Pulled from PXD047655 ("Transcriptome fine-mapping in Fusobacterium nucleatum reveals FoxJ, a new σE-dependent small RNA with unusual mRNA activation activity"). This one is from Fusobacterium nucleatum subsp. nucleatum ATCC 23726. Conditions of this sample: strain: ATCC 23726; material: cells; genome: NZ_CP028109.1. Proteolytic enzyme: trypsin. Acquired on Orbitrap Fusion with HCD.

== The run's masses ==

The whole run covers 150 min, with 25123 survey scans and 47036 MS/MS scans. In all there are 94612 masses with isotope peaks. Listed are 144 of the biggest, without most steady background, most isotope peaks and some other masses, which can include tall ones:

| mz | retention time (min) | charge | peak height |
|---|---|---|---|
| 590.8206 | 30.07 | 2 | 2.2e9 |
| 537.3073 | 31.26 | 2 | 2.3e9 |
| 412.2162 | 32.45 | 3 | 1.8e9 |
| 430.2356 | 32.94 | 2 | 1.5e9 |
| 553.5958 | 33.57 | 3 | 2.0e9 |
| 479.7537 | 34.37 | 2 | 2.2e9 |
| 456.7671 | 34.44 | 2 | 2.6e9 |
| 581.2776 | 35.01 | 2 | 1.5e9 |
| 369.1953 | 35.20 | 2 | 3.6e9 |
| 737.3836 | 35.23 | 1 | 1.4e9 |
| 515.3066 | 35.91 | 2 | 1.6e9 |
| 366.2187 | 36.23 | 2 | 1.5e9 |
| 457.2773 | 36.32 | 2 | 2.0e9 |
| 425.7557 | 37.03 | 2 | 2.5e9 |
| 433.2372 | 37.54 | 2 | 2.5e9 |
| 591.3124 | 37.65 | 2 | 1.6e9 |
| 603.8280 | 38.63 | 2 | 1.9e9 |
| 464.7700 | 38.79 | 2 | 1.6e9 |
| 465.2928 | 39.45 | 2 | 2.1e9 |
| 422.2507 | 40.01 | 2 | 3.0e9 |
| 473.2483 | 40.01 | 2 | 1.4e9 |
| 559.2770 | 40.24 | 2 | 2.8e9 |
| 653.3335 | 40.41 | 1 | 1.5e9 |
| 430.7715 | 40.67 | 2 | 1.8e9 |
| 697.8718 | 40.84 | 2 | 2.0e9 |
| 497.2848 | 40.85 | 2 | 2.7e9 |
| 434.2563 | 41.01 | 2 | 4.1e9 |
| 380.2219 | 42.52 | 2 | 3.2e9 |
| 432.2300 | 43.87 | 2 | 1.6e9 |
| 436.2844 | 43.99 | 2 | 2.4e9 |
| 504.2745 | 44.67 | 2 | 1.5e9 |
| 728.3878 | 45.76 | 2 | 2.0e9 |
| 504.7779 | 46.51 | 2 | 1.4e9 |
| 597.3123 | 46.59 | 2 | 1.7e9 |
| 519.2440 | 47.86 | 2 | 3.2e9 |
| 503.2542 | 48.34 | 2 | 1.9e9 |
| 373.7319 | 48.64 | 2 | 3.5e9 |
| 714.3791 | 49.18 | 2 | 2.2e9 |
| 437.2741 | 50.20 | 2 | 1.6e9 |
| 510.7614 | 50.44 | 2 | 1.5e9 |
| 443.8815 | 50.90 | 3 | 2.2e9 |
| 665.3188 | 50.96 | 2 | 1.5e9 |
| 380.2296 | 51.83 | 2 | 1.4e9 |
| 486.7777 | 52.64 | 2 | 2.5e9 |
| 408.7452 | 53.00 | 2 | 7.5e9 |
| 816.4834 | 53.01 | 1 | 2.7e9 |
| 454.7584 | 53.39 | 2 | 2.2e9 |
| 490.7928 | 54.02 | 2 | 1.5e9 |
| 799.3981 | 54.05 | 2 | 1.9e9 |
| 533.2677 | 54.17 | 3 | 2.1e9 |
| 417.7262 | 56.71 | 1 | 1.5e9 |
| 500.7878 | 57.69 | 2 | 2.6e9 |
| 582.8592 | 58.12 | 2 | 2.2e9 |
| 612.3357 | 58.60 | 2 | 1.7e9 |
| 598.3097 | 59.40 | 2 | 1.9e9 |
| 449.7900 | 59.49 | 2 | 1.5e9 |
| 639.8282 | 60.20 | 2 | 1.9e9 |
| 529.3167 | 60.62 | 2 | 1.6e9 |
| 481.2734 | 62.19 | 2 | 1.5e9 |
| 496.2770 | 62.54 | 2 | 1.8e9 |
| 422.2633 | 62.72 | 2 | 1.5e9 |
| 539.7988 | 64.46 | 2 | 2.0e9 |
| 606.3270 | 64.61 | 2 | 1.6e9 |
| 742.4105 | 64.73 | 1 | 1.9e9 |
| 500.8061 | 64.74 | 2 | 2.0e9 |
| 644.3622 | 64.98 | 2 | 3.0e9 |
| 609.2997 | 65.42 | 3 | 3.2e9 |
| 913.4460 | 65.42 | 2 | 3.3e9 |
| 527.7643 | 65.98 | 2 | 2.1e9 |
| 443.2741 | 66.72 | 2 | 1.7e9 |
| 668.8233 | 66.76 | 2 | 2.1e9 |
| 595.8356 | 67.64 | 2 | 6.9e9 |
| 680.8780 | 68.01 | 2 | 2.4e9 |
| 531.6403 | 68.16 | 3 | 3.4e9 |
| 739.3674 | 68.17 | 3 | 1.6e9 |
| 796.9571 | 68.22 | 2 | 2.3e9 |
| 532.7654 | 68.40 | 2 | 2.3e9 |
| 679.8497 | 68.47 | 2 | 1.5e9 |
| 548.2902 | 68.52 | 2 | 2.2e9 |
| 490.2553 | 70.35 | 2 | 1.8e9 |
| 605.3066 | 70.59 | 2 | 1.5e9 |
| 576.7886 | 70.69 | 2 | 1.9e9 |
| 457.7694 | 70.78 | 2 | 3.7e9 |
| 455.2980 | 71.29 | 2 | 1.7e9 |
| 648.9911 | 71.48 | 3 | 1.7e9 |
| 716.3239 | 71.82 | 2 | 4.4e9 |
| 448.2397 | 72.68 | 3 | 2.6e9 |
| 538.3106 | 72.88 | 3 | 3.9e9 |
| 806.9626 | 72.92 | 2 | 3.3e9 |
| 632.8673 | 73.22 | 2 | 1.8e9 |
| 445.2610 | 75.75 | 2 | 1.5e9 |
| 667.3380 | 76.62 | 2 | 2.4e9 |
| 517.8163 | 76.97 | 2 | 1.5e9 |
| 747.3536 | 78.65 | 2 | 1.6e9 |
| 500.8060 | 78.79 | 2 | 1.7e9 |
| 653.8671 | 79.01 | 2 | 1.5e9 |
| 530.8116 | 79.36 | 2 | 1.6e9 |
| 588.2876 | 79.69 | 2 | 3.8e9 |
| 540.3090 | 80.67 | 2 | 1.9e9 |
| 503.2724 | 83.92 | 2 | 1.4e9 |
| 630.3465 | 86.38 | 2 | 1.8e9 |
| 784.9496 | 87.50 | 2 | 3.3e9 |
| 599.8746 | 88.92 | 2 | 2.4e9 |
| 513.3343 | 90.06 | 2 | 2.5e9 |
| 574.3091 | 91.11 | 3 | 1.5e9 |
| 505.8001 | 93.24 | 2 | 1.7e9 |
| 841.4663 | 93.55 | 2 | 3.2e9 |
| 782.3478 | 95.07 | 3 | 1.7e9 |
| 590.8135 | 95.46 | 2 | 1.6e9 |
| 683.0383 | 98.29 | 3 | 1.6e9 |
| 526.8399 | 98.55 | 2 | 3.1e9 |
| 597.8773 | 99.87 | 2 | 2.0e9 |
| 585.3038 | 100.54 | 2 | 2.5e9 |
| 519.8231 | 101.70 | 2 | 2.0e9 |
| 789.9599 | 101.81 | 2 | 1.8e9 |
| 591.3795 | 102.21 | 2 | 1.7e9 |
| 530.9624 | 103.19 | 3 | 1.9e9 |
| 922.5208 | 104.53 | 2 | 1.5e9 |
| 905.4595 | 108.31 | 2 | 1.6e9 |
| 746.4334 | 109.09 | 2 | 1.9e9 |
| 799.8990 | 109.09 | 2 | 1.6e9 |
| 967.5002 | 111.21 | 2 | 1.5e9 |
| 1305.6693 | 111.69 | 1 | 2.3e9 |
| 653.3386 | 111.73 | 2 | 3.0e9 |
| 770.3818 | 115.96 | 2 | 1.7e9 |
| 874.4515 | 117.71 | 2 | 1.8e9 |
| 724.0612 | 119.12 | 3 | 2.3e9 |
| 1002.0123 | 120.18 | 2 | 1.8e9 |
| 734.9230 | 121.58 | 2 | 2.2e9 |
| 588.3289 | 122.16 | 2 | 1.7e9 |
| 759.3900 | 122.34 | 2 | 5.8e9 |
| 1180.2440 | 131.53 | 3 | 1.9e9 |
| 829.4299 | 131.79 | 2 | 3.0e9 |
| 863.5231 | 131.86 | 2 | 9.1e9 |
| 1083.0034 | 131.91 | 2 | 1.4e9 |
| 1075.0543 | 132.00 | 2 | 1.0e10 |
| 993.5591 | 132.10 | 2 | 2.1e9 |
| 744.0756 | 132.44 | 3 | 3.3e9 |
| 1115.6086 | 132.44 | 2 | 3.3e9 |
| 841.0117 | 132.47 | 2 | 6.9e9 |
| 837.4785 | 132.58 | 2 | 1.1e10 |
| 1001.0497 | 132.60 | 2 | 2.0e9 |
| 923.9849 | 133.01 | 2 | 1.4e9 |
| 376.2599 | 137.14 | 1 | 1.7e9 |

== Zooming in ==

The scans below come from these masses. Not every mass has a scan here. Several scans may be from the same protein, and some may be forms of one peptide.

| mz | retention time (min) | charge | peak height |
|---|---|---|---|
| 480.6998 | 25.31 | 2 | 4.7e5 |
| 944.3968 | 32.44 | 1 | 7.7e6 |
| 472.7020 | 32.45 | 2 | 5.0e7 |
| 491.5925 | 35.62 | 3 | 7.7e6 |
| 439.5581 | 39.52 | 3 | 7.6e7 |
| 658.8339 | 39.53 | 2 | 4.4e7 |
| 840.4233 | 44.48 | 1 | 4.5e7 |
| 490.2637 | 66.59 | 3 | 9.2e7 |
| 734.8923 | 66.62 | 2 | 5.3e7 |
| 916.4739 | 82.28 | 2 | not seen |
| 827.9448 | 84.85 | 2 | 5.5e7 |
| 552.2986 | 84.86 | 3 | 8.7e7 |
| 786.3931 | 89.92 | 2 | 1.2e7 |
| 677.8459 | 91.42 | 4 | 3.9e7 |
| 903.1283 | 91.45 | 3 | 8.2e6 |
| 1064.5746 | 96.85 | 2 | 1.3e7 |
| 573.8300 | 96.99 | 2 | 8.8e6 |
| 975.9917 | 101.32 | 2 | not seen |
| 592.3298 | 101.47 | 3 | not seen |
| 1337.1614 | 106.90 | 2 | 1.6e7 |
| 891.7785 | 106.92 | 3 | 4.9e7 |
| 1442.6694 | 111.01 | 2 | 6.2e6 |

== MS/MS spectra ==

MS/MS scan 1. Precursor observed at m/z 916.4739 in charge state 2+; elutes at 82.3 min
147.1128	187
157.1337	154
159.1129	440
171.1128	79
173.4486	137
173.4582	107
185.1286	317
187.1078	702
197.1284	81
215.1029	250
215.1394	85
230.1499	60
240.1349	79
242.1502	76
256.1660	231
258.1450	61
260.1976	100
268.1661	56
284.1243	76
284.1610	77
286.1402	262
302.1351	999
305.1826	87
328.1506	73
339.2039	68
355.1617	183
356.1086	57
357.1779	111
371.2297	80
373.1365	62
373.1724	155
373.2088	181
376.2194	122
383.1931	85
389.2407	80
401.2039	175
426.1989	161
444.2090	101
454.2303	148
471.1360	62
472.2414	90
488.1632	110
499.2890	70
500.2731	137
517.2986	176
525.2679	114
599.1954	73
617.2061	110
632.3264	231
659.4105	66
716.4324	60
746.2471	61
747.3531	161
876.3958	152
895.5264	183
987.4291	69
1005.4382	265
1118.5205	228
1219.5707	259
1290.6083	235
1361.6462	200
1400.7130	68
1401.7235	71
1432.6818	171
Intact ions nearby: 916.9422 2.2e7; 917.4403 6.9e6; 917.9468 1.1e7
Interpreted peaks:
147.1128,y1 +K
305.1826,y3 +GT
376.2194,y4 +A
659.4105,y7 +GLL
716.4324,y8 +G
185.1286,b2 +AL
256.1660,b3 +A
230.1499,y2-H2O
157.1337,a2
Putative peptide: ALAAGGDC[+57.0215]VM[+57.0215]LGGLLAGTK (doubtful, 30%)
From: Inosine-5'-monophosphate dehydrogenase (guaB, D5RBF8), if the peptide is right

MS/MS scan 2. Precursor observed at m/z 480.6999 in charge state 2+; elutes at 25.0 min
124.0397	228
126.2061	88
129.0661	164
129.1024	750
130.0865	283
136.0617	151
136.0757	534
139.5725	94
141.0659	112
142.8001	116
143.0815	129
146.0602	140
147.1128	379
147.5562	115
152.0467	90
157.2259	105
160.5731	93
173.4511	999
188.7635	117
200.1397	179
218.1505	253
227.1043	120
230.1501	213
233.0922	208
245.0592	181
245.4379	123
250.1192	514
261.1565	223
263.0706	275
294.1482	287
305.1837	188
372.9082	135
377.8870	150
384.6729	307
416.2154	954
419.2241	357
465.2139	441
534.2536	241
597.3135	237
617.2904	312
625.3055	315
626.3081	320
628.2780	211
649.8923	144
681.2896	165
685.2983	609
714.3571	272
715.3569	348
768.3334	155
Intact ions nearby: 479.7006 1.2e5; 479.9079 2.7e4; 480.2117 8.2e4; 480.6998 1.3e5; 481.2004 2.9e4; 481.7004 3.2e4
Interpreted peaks:
147.1128,y1 +K
305.1837,y3 +GT
465.2139,y4 +C[+57.0215]
628.2780,y5 +Y
685.2983,y6 +G
129.0661,b2 +AG
129.1024,y1-H2O
130.0865,y1-NH3
230.1501,y2-H2O
768.3334,y7-CH4SO
136.0757,immonium Y
Putative peptide: AGM[+15.9949]GYC[+57.0215]GTK (confident, 99%)
From: Inosine-5'-monophosphate dehydrogenase (guaB, D5RBF8)

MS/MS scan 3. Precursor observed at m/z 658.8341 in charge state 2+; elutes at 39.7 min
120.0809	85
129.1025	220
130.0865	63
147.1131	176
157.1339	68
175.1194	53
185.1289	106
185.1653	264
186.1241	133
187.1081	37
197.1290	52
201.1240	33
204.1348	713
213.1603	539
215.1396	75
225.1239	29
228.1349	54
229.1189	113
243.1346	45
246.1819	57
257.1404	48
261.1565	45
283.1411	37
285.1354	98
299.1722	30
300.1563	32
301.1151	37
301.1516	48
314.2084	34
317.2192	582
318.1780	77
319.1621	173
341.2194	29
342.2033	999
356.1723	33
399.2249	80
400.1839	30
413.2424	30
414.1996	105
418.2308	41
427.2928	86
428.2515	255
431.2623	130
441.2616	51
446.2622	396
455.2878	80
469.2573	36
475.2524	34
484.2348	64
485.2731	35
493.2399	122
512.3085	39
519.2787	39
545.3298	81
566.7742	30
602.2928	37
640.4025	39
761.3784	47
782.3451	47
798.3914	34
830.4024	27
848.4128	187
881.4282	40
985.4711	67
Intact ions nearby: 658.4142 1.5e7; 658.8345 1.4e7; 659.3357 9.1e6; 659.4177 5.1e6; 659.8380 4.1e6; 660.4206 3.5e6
Interpreted peaks:
147.1131,y1 +K
204.1348,y2 +G
319.1621,y3 +D
418.2308,y4 +V
519.2787,y5 +T
761.3784,y7 +NQ
848.4128,y8 +S
985.4711,y9 +H
493.2399,y9^2
566.7742,y10^2 +F
602.2928,y11^2 +A
185.1289,b2 +IA
469.2573,b4 +FH
798.3914,b7 +SNQ
129.1025,y1-H2O
130.0865,y1-NH3
186.1241,y2-H2O
187.1081,y2-NH3
301.1516,y3-H2O
830.4024,y8-H2O
484.2348,y9-H2O^2
881.4282,b8-H2O
157.1339,a2
441.2616,a4
356.1723,int AFH
120.0809,immonium F
Putative peptide: IAFHSNQTVDGK (confident, 99%)
From: Amidinotransferase (HMPREF0397_0388, D5RB03)

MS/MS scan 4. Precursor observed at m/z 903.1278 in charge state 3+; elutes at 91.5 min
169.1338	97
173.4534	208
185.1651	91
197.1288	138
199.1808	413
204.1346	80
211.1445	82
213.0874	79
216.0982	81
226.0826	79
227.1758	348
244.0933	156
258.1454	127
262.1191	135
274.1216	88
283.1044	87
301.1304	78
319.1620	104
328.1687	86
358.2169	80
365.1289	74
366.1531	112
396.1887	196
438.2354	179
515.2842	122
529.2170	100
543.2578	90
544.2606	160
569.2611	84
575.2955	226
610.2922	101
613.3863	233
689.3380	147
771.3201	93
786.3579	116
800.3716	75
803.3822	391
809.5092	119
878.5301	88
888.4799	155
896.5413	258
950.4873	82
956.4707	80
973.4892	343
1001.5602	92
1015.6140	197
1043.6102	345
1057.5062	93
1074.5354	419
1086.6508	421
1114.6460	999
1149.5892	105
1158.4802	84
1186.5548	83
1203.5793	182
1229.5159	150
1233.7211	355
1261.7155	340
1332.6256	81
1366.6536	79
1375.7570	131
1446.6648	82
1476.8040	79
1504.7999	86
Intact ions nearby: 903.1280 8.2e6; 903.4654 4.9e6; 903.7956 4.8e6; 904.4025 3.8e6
Interpreted peaks:
438.2354,y3 +YQK
575.2955,y4 +H
689.3380,y5 +N
803.3822,y6 +N
973.4892,y8 +AV
1074.5354,y9 +T
1203.5793,y10 +E
1332.6256,y11 +E
1446.6648,y12 +N
227.1758,b2 +IL
358.2169,b3 +M
613.3863,b5 +VR
809.5092,b7 +PV
896.5413,b8 +S
1043.6102,b9 +F
1114.6460,b10 +A
1261.7155,b11 +F
1375.7570,b12 +N
1504.7999,b13 +E
258.1454,y2-NH3
786.3579,y6-NH3
1057.5062,y9-NH3
1186.5548,y10-NH3
878.5301,b8-H2O
199.1808,a2
1015.6140,a9
1086.6508,a10
1233.7211,a11
1476.8040,a13
169.1338,int PV-CO
197.1288,int PV
216.0982,int NE-CO
226.0826,int NE-H2O
244.0933,int NE
262.1191,int FN
301.1304,int HY
366.1531,int NNH
529.2170,int NNHY
Putative peptide: ILMVRPVSFAFNEETAVNNHYQK (confident, 99%)
From: Amidinotransferase (HMPREF0397_0388, D5RB03)

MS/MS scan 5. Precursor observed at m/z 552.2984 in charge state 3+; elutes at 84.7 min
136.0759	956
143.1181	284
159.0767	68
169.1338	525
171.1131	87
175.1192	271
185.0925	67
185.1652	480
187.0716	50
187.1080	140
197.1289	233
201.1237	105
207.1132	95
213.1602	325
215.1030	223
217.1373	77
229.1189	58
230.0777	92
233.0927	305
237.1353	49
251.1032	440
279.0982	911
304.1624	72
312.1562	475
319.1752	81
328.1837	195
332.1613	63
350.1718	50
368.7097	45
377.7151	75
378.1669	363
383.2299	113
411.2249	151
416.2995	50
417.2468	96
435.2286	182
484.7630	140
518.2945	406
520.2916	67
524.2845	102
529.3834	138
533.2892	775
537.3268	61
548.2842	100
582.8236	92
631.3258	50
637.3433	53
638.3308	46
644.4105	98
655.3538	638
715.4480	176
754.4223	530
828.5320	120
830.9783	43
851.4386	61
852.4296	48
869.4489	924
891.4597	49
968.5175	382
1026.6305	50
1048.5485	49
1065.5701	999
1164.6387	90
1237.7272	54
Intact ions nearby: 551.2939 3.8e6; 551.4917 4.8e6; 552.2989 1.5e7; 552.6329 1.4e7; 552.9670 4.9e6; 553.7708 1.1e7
Interpreted peaks:
175.1192,y1 +R
304.1624,y2 +E
417.2468,y3 +I
518.2945,y4 +T
655.3538,y5 +H
328.1837,y5^2
754.4223,y6 +V
377.7151,y6^2
869.4489,y7 +D
435.2286,y7^2
968.5175,y8 +V
484.7630,y8^2
1065.5701,y9 +P
533.2892,y9^2
1164.6387,y10 +V
582.8236,y10^2
279.0982,b2 +YD
378.1669,b3 +V
637.3433,y5-H2O
638.3308,y5-NH3
319.1752,y5-H2O^2
368.7097,y6-H2O^2
851.4386,y7-H2O
852.4296,y7-NH3
1048.5485,y9-NH3
524.2845,y9-H2O^2
251.1032,a2
350.1718,a3
169.1338,int VP-CO
185.1652,int VI-CO
187.1080,int DV-CO
197.1289,int VP
213.1602,int VI
215.1030,int DV
237.1353,int VH
312.1562,int PVD
411.2249,int VPVD
548.2842,int PVDVH
136.0759,immonium Y
Putative peptide: YDVIVPVDVHTIER (confident, 99%)
From: Amidinotransferase (HMPREF0397_0388, D5RB03)

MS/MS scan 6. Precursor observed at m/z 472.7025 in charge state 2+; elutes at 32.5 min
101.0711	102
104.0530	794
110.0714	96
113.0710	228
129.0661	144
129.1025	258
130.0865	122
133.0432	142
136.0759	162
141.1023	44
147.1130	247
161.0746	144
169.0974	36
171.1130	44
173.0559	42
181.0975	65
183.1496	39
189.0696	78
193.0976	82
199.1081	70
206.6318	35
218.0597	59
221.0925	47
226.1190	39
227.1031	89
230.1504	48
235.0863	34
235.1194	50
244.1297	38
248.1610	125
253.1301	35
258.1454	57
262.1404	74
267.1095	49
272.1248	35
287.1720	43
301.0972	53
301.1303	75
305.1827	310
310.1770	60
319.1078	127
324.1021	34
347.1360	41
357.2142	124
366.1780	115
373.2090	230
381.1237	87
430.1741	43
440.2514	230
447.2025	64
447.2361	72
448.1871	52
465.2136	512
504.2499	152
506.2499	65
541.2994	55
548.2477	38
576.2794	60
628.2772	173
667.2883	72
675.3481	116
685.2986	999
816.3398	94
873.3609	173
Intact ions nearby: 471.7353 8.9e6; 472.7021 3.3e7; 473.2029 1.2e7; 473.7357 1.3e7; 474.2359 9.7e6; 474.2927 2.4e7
Compared with scan 2, the neutral mass is about 15.99 Da lighter. Shared peaks include scan 2's b2, y1, y3, y4, y5 and y6.
Interpreted peaks:
147.1130,y1 +K
248.1610,y2 +T
305.1827,y3 +G
465.2136,y4 +C[+57.0215]
628.2772,y5 +Y
685.2986,y6 +G
816.3398,y7 +M
873.3609,y8 +G
129.0661,b2 +AG
129.1025,y1-H2O
130.0865,y1-NH3
230.1504,y2-H2O
287.1720,y3-H2O
447.2025,y4-H2O
448.1871,y4-NH3
667.2883,y6-H2O
101.0711,a2
161.0746,int GM-CO
189.0696,int GM
193.0976,int GY-CO
218.0597,int C[+57.0215]G
221.0925,int GY
301.0972,int C[+57.0215]GT-H2O
319.1078,int C[+57.0215]GT
324.1021,int YC[+57.0215]
381.1237,int GYC[+57.0215]
104.0530,immonium M
133.0432,immonium C(cam)
136.0759,immonium Y
Putative peptide: AGMGYC[+57.0215]GTK (confident, 99%)
From: Inosine-5'-monophosphate dehydrogenase (guaB, D5RBF8)

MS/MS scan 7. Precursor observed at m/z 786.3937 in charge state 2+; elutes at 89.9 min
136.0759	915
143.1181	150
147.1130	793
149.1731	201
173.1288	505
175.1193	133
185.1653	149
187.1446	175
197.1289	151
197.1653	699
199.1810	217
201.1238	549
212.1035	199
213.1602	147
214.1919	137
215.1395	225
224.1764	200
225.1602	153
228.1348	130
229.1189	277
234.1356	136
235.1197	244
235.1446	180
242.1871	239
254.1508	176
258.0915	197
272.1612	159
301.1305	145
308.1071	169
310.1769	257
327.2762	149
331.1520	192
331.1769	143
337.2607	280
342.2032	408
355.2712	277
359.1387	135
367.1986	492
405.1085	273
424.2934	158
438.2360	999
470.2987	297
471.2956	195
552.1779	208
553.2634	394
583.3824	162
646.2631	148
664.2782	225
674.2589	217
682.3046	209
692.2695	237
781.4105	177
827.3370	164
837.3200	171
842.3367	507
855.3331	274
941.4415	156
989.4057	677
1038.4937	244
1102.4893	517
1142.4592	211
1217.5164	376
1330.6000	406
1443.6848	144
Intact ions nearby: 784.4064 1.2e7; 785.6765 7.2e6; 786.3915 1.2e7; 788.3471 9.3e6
Interpreted peaks:
147.1130,y1 +K
310.1769,y2 +Y
367.1986,y3 +G
438.2360,y4 +A
553.2634,y5 +D
682.3046,y6 +E
842.3367,y7 +C[+57.0215]
989.4057,y8 +F
1102.4893,y9 +I
1217.5164,y10 +D
1330.6000,y11 +L
1443.6848,y12 +L
242.1871,b2 +KL
355.2712,b3 +L
470.2987,b4 +D
583.3824,b5 +I
224.1764,b2-H2O
225.1602,b2-NH3
337.2607,b3-H2O
214.1919,a2
327.2762,a3
201.1238,int LD-CO
229.1189,int LD
308.1071,int FC[+57.0215]
342.2032,int LLD
405.1085,int C[+57.0215]ED
552.1779,int FC[+57.0215]ED
136.0759,immonium Y
Putative peptide: KLLDIFC[+57.0215]EDAGYK (confident, 99%)
From: Amidinotransferase (HMPREF0397_0388, D5RB03)

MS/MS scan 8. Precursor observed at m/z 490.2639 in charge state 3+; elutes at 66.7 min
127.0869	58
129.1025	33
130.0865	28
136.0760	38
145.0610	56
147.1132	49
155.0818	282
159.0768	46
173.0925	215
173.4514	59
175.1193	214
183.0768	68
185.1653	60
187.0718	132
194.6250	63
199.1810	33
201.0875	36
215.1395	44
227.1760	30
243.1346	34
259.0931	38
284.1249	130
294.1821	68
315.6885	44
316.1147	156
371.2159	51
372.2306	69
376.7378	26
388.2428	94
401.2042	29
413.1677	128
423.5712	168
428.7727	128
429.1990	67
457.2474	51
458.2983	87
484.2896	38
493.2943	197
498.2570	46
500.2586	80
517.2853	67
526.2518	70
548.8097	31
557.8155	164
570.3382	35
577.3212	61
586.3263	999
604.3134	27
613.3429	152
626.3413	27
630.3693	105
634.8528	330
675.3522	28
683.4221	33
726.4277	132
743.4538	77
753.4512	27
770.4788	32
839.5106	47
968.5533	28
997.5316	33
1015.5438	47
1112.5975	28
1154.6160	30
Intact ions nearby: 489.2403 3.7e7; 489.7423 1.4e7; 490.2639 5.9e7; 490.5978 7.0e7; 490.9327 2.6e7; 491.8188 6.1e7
Interpreted peaks:
175.1193,y1 +R
388.2428,y3 +GR
194.6250,y3^2
517.2853,y4 +E
630.3693,y5 +L
315.6885,y5^2
743.4538,y6 +I
372.2306,y6^2
428.7727,y7^2 +I
493.2943,y8^2 +E
557.8155,y9^2 +E
586.3263,y10^2 +G
634.8528,y11^2 +P
423.5712,y11^3
201.0875,b2 +EA
371.2159,y3-NH3
500.2586,y4-NH3
613.3429,y5-NH3
726.4277,y6-NH3
839.5106,y7-NH3
968.5533,y8-NH3
484.2896,y8-H2O^2
548.8097,y9-H2O^2
1154.6160,y10-NH3
577.3212,y10-H2O^2
626.3413,y11-NH3^2
183.0768,b2-H2O
173.0925,a2
127.0869,int PG-CO
155.0818,int PG
159.0768,int GE-CO
187.0718,int GE
199.1810,int II-CO
215.1395,int EI-CO
227.1760,int II
243.1346,int EI
259.0931,int EE
284.1249,int PGE
316.1147,int GEE
413.1677,int PGEE
429.1990,int GEEI
526.2518,int PGEEI
Putative peptide: EAPGEEIILEGRR (confident, 99%)
From: Inosine-5'-monophosphate dehydrogenase (guaB, D5RBF8)

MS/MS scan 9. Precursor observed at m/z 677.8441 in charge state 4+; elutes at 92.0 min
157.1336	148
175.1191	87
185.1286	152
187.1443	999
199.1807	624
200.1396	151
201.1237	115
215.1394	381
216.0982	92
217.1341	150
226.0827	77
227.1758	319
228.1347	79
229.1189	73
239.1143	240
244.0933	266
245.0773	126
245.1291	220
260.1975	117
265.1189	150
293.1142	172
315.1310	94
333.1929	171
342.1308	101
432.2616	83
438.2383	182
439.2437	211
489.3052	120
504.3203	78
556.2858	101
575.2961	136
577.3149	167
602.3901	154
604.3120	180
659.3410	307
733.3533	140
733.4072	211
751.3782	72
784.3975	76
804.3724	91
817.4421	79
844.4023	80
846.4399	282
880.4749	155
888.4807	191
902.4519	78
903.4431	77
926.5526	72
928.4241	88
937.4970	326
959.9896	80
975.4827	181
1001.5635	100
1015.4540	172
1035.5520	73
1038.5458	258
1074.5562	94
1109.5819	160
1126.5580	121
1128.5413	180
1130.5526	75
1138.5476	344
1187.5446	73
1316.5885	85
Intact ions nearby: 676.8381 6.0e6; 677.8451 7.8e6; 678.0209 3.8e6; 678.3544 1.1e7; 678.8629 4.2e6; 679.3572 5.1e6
Interpreted peaks:
438.2383,y3 +YQK
575.2961,y4 +H
804.3724,y6 +NN[+0.9840]
903.4431,y7 +V
1126.5580,y19^2
751.3782,y19^3
784.3975,y20^3 +V
227.1758,b2 +IL
817.4421,b14^2
1187.5446,y10-NH3
1316.5885,y11-NH3
199.1807,a2
Putative peptide: ILMVRPVSFAFNEETAVNN[+0.9840]HYQK (tentative, 45%); ILMVRPVSFAFNEETAVN[+0.9840]NHYQK (doubtful, 30%)
Too few site-determining ions to place the modification firmly.
From: Amidinotransferase (HMPREF0397_0388, D5RB03), if the peptide is right

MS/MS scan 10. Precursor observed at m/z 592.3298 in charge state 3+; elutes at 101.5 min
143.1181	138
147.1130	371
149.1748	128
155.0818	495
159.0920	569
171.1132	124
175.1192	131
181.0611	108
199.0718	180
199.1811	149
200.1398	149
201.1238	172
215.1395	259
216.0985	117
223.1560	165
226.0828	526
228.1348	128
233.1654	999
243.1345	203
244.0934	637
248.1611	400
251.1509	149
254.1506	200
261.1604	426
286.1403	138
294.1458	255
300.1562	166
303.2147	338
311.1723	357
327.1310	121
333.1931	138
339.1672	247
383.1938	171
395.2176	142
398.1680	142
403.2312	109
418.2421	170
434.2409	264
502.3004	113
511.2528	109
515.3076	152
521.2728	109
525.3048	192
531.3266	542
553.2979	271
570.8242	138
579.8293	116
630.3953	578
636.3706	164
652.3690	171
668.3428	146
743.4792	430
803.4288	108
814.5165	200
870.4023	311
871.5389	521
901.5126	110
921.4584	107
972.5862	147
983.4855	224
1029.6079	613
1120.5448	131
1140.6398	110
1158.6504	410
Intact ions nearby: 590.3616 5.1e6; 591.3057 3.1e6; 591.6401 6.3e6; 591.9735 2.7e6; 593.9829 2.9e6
Interpreted peaks:
147.1130,y1 +K
303.2147,y2 +R
418.2421,y3 +D
531.3266,y4 +L
630.3953,y5 +V
743.4792,y6 +L
814.5165,y7 +A
871.5389,y8 +G
972.5862,y9 +T
1029.6079,y10 +G
515.3076,y10^2
1158.6504,y11 +E
579.8293,y11^2
636.3706,y12^2 +L
244.0934,b2 +EN
1140.6398,y11-H2O
570.8242,y11-H2O^2
226.0828,b2-H2O
339.1672,b3-H2O
216.0985,a2
200.1398,int NI-CO
215.1395,int LE-CO
228.1348,int NI
233.1654,int IF-CO
243.1345,int LE
261.1604,int IF
300.1562,int LEG
Putative peptide: ENIFLEGTGALVLDRK (confident, 99%)
From: Amidinotransferase (HMPREF0397_0388, D5RB03)

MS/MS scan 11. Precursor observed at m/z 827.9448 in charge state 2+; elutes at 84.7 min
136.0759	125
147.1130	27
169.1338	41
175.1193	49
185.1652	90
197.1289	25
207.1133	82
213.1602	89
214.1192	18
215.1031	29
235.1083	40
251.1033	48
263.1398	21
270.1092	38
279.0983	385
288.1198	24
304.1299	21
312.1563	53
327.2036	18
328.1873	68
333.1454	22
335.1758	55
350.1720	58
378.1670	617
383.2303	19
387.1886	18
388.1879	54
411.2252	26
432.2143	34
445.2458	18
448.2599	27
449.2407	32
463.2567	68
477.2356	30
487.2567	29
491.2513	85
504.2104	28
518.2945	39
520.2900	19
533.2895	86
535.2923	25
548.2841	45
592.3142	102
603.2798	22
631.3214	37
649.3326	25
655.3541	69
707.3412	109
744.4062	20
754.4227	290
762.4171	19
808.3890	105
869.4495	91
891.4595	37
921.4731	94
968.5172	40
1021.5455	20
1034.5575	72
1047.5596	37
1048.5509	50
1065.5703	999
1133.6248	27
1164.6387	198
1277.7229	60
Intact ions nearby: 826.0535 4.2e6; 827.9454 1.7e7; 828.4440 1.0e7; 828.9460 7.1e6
Same neutral mass as scan 5, at another charge and at about the same time. Shared peaks include scan 5's y4, y5, y6, y7, y8, y9, y9^2 and y10.
Interpreted peaks:
175.1193,y1 +R
518.2945,y4 +TIE
655.3541,y5 +H
754.4227,y6 +V
869.4495,y7 +D
968.5172,y8 +V
1065.5703,y9 +P
533.2895,y9^2
1164.6387,y10 +V
1277.7229,y11 +I
279.0983,b2 +YD
378.1670,b3 +V
491.2513,b4 +I
1047.5596,y9-H2O
1048.5509,y9-NH3
251.1033,a2
350.1720,a3
463.2567,a4
169.1338,int VP-CO
185.1652,int VI-CO
197.1289,int VP
213.1602,int VI
215.1031,int DV
312.1563,int PVD
328.1873,int DVI
411.2252,int VPVD
548.2841,int PVDVH
649.3326,int PVDVHT
136.0759,immonium Y
Putative peptide: YDVIVPVDVHTIER (confident, 99%)
From: Amidinotransferase (HMPREF0397_0388, D5RB03)

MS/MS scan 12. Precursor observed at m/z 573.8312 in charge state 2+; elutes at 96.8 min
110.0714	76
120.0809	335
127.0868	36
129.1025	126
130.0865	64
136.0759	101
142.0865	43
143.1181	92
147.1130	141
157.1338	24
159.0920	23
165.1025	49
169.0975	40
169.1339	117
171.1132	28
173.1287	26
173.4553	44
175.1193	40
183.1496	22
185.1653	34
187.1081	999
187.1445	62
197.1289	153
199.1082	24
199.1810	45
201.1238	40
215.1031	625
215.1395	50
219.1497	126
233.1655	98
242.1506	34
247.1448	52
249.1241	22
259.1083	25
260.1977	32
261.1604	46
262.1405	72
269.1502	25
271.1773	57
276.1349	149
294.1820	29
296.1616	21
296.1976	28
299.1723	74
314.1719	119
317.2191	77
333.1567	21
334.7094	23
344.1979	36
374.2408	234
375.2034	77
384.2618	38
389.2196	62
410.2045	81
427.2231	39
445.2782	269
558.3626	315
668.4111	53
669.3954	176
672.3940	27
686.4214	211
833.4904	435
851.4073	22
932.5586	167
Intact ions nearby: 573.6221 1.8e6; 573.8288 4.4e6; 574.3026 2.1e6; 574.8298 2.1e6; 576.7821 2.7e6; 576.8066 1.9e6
Interpreted peaks:
147.1130,y1 +K
260.1977,y2 +I
317.2191,y3 +G
374.2408,y4 +G
445.2782,y5 +A
558.3626,y6 +L
686.4214,y7 +Q
833.4904,y8 +F
932.5586,y9 +V
215.1031,b2 +DV
314.1719,b3 +V
129.1025,y1-H2O
130.0865,y1-NH3
669.3954,y7-NH3
296.1616,b3-H2O
187.1081,a2
143.1181,int GI-CO
171.1132,int GI
219.1497,int VF-CO
242.1506,int QL
247.1448,int VF
276.1349,int FQ
299.1723,int LAGG
375.2034,int VFQ
389.2196,int FQL
120.0809,immonium F
Putative peptide: DVVFQLAGGIK (confident, 99%)
From: Inosine-5'-monophosphate dehydrogenase (guaB, D5RBF8)

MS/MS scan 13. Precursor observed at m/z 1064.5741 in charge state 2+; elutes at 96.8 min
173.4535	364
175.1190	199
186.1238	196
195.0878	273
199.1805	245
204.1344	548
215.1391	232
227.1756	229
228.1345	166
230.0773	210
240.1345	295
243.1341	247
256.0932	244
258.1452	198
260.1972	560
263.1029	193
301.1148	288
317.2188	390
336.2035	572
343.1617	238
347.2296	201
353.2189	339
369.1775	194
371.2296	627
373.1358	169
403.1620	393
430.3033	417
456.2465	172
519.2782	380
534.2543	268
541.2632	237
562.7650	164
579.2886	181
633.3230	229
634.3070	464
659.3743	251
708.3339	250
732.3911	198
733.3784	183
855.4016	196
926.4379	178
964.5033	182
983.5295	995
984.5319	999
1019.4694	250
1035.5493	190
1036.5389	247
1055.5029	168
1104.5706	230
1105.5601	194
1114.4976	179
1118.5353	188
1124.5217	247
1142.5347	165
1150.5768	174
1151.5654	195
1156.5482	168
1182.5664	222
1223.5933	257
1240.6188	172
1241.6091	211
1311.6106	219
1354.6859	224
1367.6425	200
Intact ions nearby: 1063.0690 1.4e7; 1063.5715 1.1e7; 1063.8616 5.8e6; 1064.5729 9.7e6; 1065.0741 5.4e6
Interpreted peaks:
204.1344,y2 +GK
317.2188,y3 +I
430.3033,y4 +L
1104.5706,y10
258.1452,b2 +KE
371.2296,b3 +I
186.1238,y2-H2O
240.1345,b2-H2O
353.2189,b3-H2O
Putative peptide: KEIPTINDITDEDTLLIGK (fairly confident, 90%)
From: Histidine triad domain protein (HMPREF0397_0986, D5RCQ1)
Probable co-eluting peptide: FDGTIEVTDDGFVVNGDSIK, charge 2, m/z 1064.51; its peaks: y2 260.1972, b2 263.1029, y3 347.2296, y5 519.2782, b5 534.2543, y6 633.3230, y7 732.3911, y10 1035.5493, y11 1150.5768

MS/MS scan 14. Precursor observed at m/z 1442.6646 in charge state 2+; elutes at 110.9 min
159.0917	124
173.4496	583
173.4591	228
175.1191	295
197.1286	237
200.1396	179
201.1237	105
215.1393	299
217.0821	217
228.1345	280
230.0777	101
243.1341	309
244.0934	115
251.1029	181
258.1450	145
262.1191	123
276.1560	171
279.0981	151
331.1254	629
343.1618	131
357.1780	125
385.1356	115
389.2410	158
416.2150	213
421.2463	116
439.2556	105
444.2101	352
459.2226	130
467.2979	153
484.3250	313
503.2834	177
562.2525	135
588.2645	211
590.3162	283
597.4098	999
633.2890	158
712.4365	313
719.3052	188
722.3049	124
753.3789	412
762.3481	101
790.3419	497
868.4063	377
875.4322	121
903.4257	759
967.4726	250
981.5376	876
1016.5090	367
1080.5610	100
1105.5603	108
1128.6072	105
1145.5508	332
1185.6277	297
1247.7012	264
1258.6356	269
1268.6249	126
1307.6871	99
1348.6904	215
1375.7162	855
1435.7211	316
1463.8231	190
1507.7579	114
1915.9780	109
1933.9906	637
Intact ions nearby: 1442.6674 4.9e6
Interpreted peaks:
276.1560,y2 +EK
389.2410,y3 +L
503.2834,y4 +N
590.3162,y5 +S
753.3789,y6 +Y
868.4063,y7 +D
967.4726,y8 +V
1080.5610,y9 +I
1307.6871,y11 +LN
217.0821,b2 +TD
331.1254,b3 +N
444.2101,b4 +L
722.3049,b6 +YD
258.1450,y2-H2O
416.2150,a4
343.1618,int DNL
357.1780,int NLE
Putative peptide: TDNLYDYFDKADDLNIVDYSNLEK isolated at M+1 (confident, 99%)
From: Amidinotransferase (HMPREF0397_0388, D5RB03)

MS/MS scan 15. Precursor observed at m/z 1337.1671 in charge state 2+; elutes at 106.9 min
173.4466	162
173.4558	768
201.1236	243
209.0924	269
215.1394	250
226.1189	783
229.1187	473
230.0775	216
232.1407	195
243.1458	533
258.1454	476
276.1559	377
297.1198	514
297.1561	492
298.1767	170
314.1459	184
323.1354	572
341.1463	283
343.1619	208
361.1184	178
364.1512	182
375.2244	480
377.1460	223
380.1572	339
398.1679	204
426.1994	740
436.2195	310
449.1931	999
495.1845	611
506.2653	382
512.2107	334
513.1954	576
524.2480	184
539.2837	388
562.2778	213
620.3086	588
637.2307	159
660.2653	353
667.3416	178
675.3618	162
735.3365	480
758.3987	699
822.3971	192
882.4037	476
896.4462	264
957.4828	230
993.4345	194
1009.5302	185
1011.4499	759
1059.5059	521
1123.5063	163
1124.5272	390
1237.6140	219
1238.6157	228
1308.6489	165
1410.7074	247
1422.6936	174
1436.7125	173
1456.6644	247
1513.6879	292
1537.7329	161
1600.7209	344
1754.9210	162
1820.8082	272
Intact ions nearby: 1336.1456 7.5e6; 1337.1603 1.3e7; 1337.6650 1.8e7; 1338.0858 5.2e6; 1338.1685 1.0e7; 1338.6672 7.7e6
Interpreted peaks:
276.1559,y2 +EK
375.2244,y3 +V
506.2653,y4 +M
620.3086,y5 +N
735.3365,y6 +D
882.4037,y7 +F
1011.4499,y8 +E
1124.5272,y9 +I
1237.6140,y10 +L
1308.6489,y11 +A
1422.6936,y12 +N
229.1187,b2 +LD
343.1619,b3 +N
896.4462,b8
1009.5302,b9 +I
1436.7125,b13
258.1454,y2-H2O
993.4345,y8-H2O
201.1236,a2
297.1561,int PAQ
361.1184,int DNM
377.1460,int FDN
426.1994,int PAQE
539.2837,int PAQEI
667.3416,int PAQEIQ
1238.6157,y10 isotope
Putative peptide: LDNKPAQEIQNNALIEFDNMVEK (confident, 99%)
From: Amidinotransferase (HMPREF0397_0388, D5RB03)
Probable co-eluting peptide: QGQTDFIGYSGPAGGDWDM[+15.9949]LIGC[+57.0215]GR, charge 2, m/z 1337.59; its peaks: y2 232.1407, b3 314.1459, y4 449.1931, y5 562.2778, y6 675.3618, y7 822.3971, y9 1123.5063

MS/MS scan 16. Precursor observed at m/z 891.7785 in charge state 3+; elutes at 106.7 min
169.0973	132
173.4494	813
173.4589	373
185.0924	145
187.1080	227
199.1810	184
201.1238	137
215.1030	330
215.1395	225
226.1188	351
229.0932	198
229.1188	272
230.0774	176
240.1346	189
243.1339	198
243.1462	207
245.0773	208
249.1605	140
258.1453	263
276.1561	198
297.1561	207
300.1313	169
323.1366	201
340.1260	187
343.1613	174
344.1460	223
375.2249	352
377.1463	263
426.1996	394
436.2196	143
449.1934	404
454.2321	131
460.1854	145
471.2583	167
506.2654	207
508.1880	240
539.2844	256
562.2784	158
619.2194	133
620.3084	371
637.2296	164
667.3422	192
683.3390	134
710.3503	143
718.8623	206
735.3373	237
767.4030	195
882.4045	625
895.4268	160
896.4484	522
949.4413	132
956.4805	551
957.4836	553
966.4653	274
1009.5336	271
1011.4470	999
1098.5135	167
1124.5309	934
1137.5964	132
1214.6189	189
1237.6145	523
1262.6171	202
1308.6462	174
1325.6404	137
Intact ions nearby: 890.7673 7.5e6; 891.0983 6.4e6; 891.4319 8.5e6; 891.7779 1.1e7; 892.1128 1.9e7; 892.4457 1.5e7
The same neutral mass as scan 15, at another charge and at about the same time. The peaks in common include scan 15's y4, y5, y6, y7, y8, y9, y10 and y11.
Interpreted peaks:
276.1561,y2 +EK
375.2249,y3 +V
506.2654,y4 +M
620.3084,y5 +N
735.3373,y6 +D
882.4045,y7 +F
1011.4470,y8 +E
1124.5309,y9 +I
1237.6145,y10 +L
1308.6462,y11 +A
229.1188,b2 +LD
343.1613,b3 +N
471.2583,b4 +K
767.4030,b7 +PAQ
896.4484,b8 +E
1009.5336,b9 +I
1137.5964,b10 +Q
683.3390,b12^2 +NN
718.8623,b13^2 +A
258.1453,y2-H2O
454.2321,b4-NH3
710.3503,b13-NH3^2
201.1238,a2
169.0973,int PA
215.1395,int EI-CO
229.0932,int NN
230.0774,int DN
243.1339,int EI
243.1462,int NK
297.1561,int PAQ
300.1313,int NNA
377.1463,int FDN
426.1996,int PAQE
460.1854,int DNMV
508.1880,int FDNM
539.2844,int PAQEI
667.3422,int PAQEIQ
Putative peptide: LDNKPAQEIQNNALIEFDNMVEK (confident, 99%)
From: Amidinotransferase (HMPREF0397_0388, D5RB03)

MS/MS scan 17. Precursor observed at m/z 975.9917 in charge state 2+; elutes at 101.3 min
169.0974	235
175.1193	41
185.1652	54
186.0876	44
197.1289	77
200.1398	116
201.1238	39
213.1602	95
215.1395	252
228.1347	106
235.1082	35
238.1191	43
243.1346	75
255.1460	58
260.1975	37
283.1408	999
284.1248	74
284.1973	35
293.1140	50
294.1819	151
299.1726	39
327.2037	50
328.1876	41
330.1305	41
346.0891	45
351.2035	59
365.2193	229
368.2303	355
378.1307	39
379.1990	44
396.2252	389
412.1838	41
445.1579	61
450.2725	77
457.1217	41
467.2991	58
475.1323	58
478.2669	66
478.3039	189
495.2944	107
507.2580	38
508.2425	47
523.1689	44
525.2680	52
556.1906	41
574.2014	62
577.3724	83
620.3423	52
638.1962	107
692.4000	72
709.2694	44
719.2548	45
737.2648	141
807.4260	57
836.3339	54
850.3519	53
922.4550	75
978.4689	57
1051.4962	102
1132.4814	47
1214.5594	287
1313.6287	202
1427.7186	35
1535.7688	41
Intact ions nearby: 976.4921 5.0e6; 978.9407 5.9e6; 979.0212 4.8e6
Interpreted peaks:
294.1819,y2 +FK
365.2193,y3 +A
478.3039,y4 +I
577.3724,y5 +V
692.4000,y6 +D
807.4260,y7 +D
922.4550,y8 +D
1051.4962,y9 +E
1214.5594,y10 +Y
1313.6287,y11 +V
243.1346,b2 +EI
525.2680,b5 +PAN
507.2580,b5-H2O
508.2425,b5-NH3
620.3423,b6-H2O
215.1395,a2
283.1408,int PAN
284.1973,int VIA
299.1726,int ANI
327.2037,int NIV
328.1876,int DVI
330.1305,int DDV
346.0891,int DDD
396.2252,int IPAN
445.1579,int DDDV
475.1323,int EDDD
495.2944,int PANIV
523.1689,int YEDD
Putative peptide: EIPANIVYEDDDVIAFK (confident, 99%)
From: Histidine triad domain protein (HMPREF0397_0986, D5RCQ1)

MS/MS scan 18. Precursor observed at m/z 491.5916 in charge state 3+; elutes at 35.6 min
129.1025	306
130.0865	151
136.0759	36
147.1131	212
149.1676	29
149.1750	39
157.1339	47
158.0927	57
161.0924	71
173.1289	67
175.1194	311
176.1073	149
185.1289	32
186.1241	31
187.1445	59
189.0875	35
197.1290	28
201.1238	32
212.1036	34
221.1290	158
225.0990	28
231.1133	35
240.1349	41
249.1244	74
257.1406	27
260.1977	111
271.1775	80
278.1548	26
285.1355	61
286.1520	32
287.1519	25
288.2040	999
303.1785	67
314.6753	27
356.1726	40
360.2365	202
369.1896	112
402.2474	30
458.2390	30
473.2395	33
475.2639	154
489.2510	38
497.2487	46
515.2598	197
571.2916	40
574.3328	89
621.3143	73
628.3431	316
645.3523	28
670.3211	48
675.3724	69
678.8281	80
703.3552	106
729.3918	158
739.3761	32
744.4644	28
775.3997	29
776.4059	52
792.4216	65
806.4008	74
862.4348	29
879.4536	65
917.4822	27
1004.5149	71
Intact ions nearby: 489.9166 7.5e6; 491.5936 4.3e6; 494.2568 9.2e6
Relative to scan 3, the neutral mass is about 156.10 Da heavier. Recurring here: scan 3's b2. Moved by the same mass: scan 3's y2 to 360.2365 (y3 here), y3 to 475.2639 (y4 here), y4 to 574.3328 (y5 here), y7 to 917.4822 (y8 here), y8 to 1004.5149 (y9 here).
Interpreted peaks:
175.1194,y1 +R
360.2365,y3 +GK
475.2639,y4 +D
574.3328,y5 +V
917.4822,y8 +NQT
1004.5149,y9 +S
571.2916,y10^2 +H
185.1289,b2 +IA
158.0927,y1-NH3
458.2390,y4-NH3
157.1339,a2
356.1726,int AFH
Putative peptide: IAFHSNQTVDGKR (confident, 99%)
From: Amidinotransferase (HMPREF0397_0388, D5RB03)

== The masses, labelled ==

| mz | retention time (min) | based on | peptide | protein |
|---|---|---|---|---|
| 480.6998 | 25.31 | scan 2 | AGM[+15.9949]GYC[+57.0215]GTK | guaB |
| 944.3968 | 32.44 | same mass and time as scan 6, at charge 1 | AGMGYC[+57.0215]GTK | guaB |
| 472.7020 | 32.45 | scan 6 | AGMGYC[+57.0215]GTK | guaB |
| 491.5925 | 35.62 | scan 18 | IAFHSNQTVDGKR | Amidinotransferase (D5RB03) |
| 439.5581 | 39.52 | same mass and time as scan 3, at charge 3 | IAFHSNQTVDGK | Amidinotransferase (D5RB03) |
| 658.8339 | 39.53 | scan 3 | IAFHSNQTVDGK | Amidinotransferase (D5RB03) |
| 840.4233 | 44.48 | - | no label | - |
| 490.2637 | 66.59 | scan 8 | EAPGEEIILEGRR | guaB |
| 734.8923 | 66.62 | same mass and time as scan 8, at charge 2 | EAPGEEIILEGRR | guaB |
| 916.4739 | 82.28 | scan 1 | ALAAGGDC[+57.0215]VM[+57.0215]LGGLLAGTK (only a guess) | guaB, if the peptide is right |
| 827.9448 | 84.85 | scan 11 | YDVIVPVDVHTIER | Amidinotransferase (D5RB03) |
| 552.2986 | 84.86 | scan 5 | YDVIVPVDVHTIER | Amidinotransferase (D5RB03) |
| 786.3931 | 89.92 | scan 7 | KLLDIFC[+57.0215]EDAGYK | Amidinotransferase (D5RB03) |
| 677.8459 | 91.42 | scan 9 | ILMVRPVSFAFNEETAVNN[+0.9840]HYQK (only a guess) | Amidinotransferase (D5RB03), if the peptide is right |
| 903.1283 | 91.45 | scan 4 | ILMVRPVSFAFNEETAVNNHYQK | Amidinotransferase (D5RB03) |
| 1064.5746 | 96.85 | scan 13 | KEIPTINDITDEDTLLIGK | Histidine triad domain protein (D5RCQ1) |
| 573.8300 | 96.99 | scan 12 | DVVFQLAGGIK | guaB |
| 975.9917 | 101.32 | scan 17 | EIPANIVYEDDDVIAFK | Histidine triad domain protein (D5RCQ1) |
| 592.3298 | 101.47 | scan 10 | ENIFLEGTGALVLDRK | Amidinotransferase (D5RB03) |
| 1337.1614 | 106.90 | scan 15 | LDNKPAQEIQNNALIEFDNMVEK | Amidinotransferase (D5RB03) |
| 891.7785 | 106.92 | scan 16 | LDNKPAQEIQNNALIEFDNMVEK | Amidinotransferase (D5RB03) |
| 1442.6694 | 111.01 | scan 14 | TDNLYDYFDKADDLNIVDYSNLEK isolated at M+1 | Amidinotransferase (D5RB03) |

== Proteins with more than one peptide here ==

- Scans 2, 6, 8 and 12: 3 peptides of Inosine-5'-monophosphate dehydrogenase (guaB, D5RBF8). These scans cover residues 369-381 and 430-449 of its 487 residues. Scan 1 may belong here too.
- Scans 3, 4, 5, 7, 10, 11, 14, 15, 16 and 18: 8 peptides of Amidinotransferase (HMPREF0397_0388, D5RB03). These scans cover residues 13-58, 110-149, 164-176, 178-190 and 282-295 of its 310 residues. Scan 9 may belong here too.
- Scans 13 and 17: 2 peptides of Histidine triad domain protein (HMPREF0397_0986, D5RCQ1). These scans cover residues 12-28 and 44-62 of its 112 residues.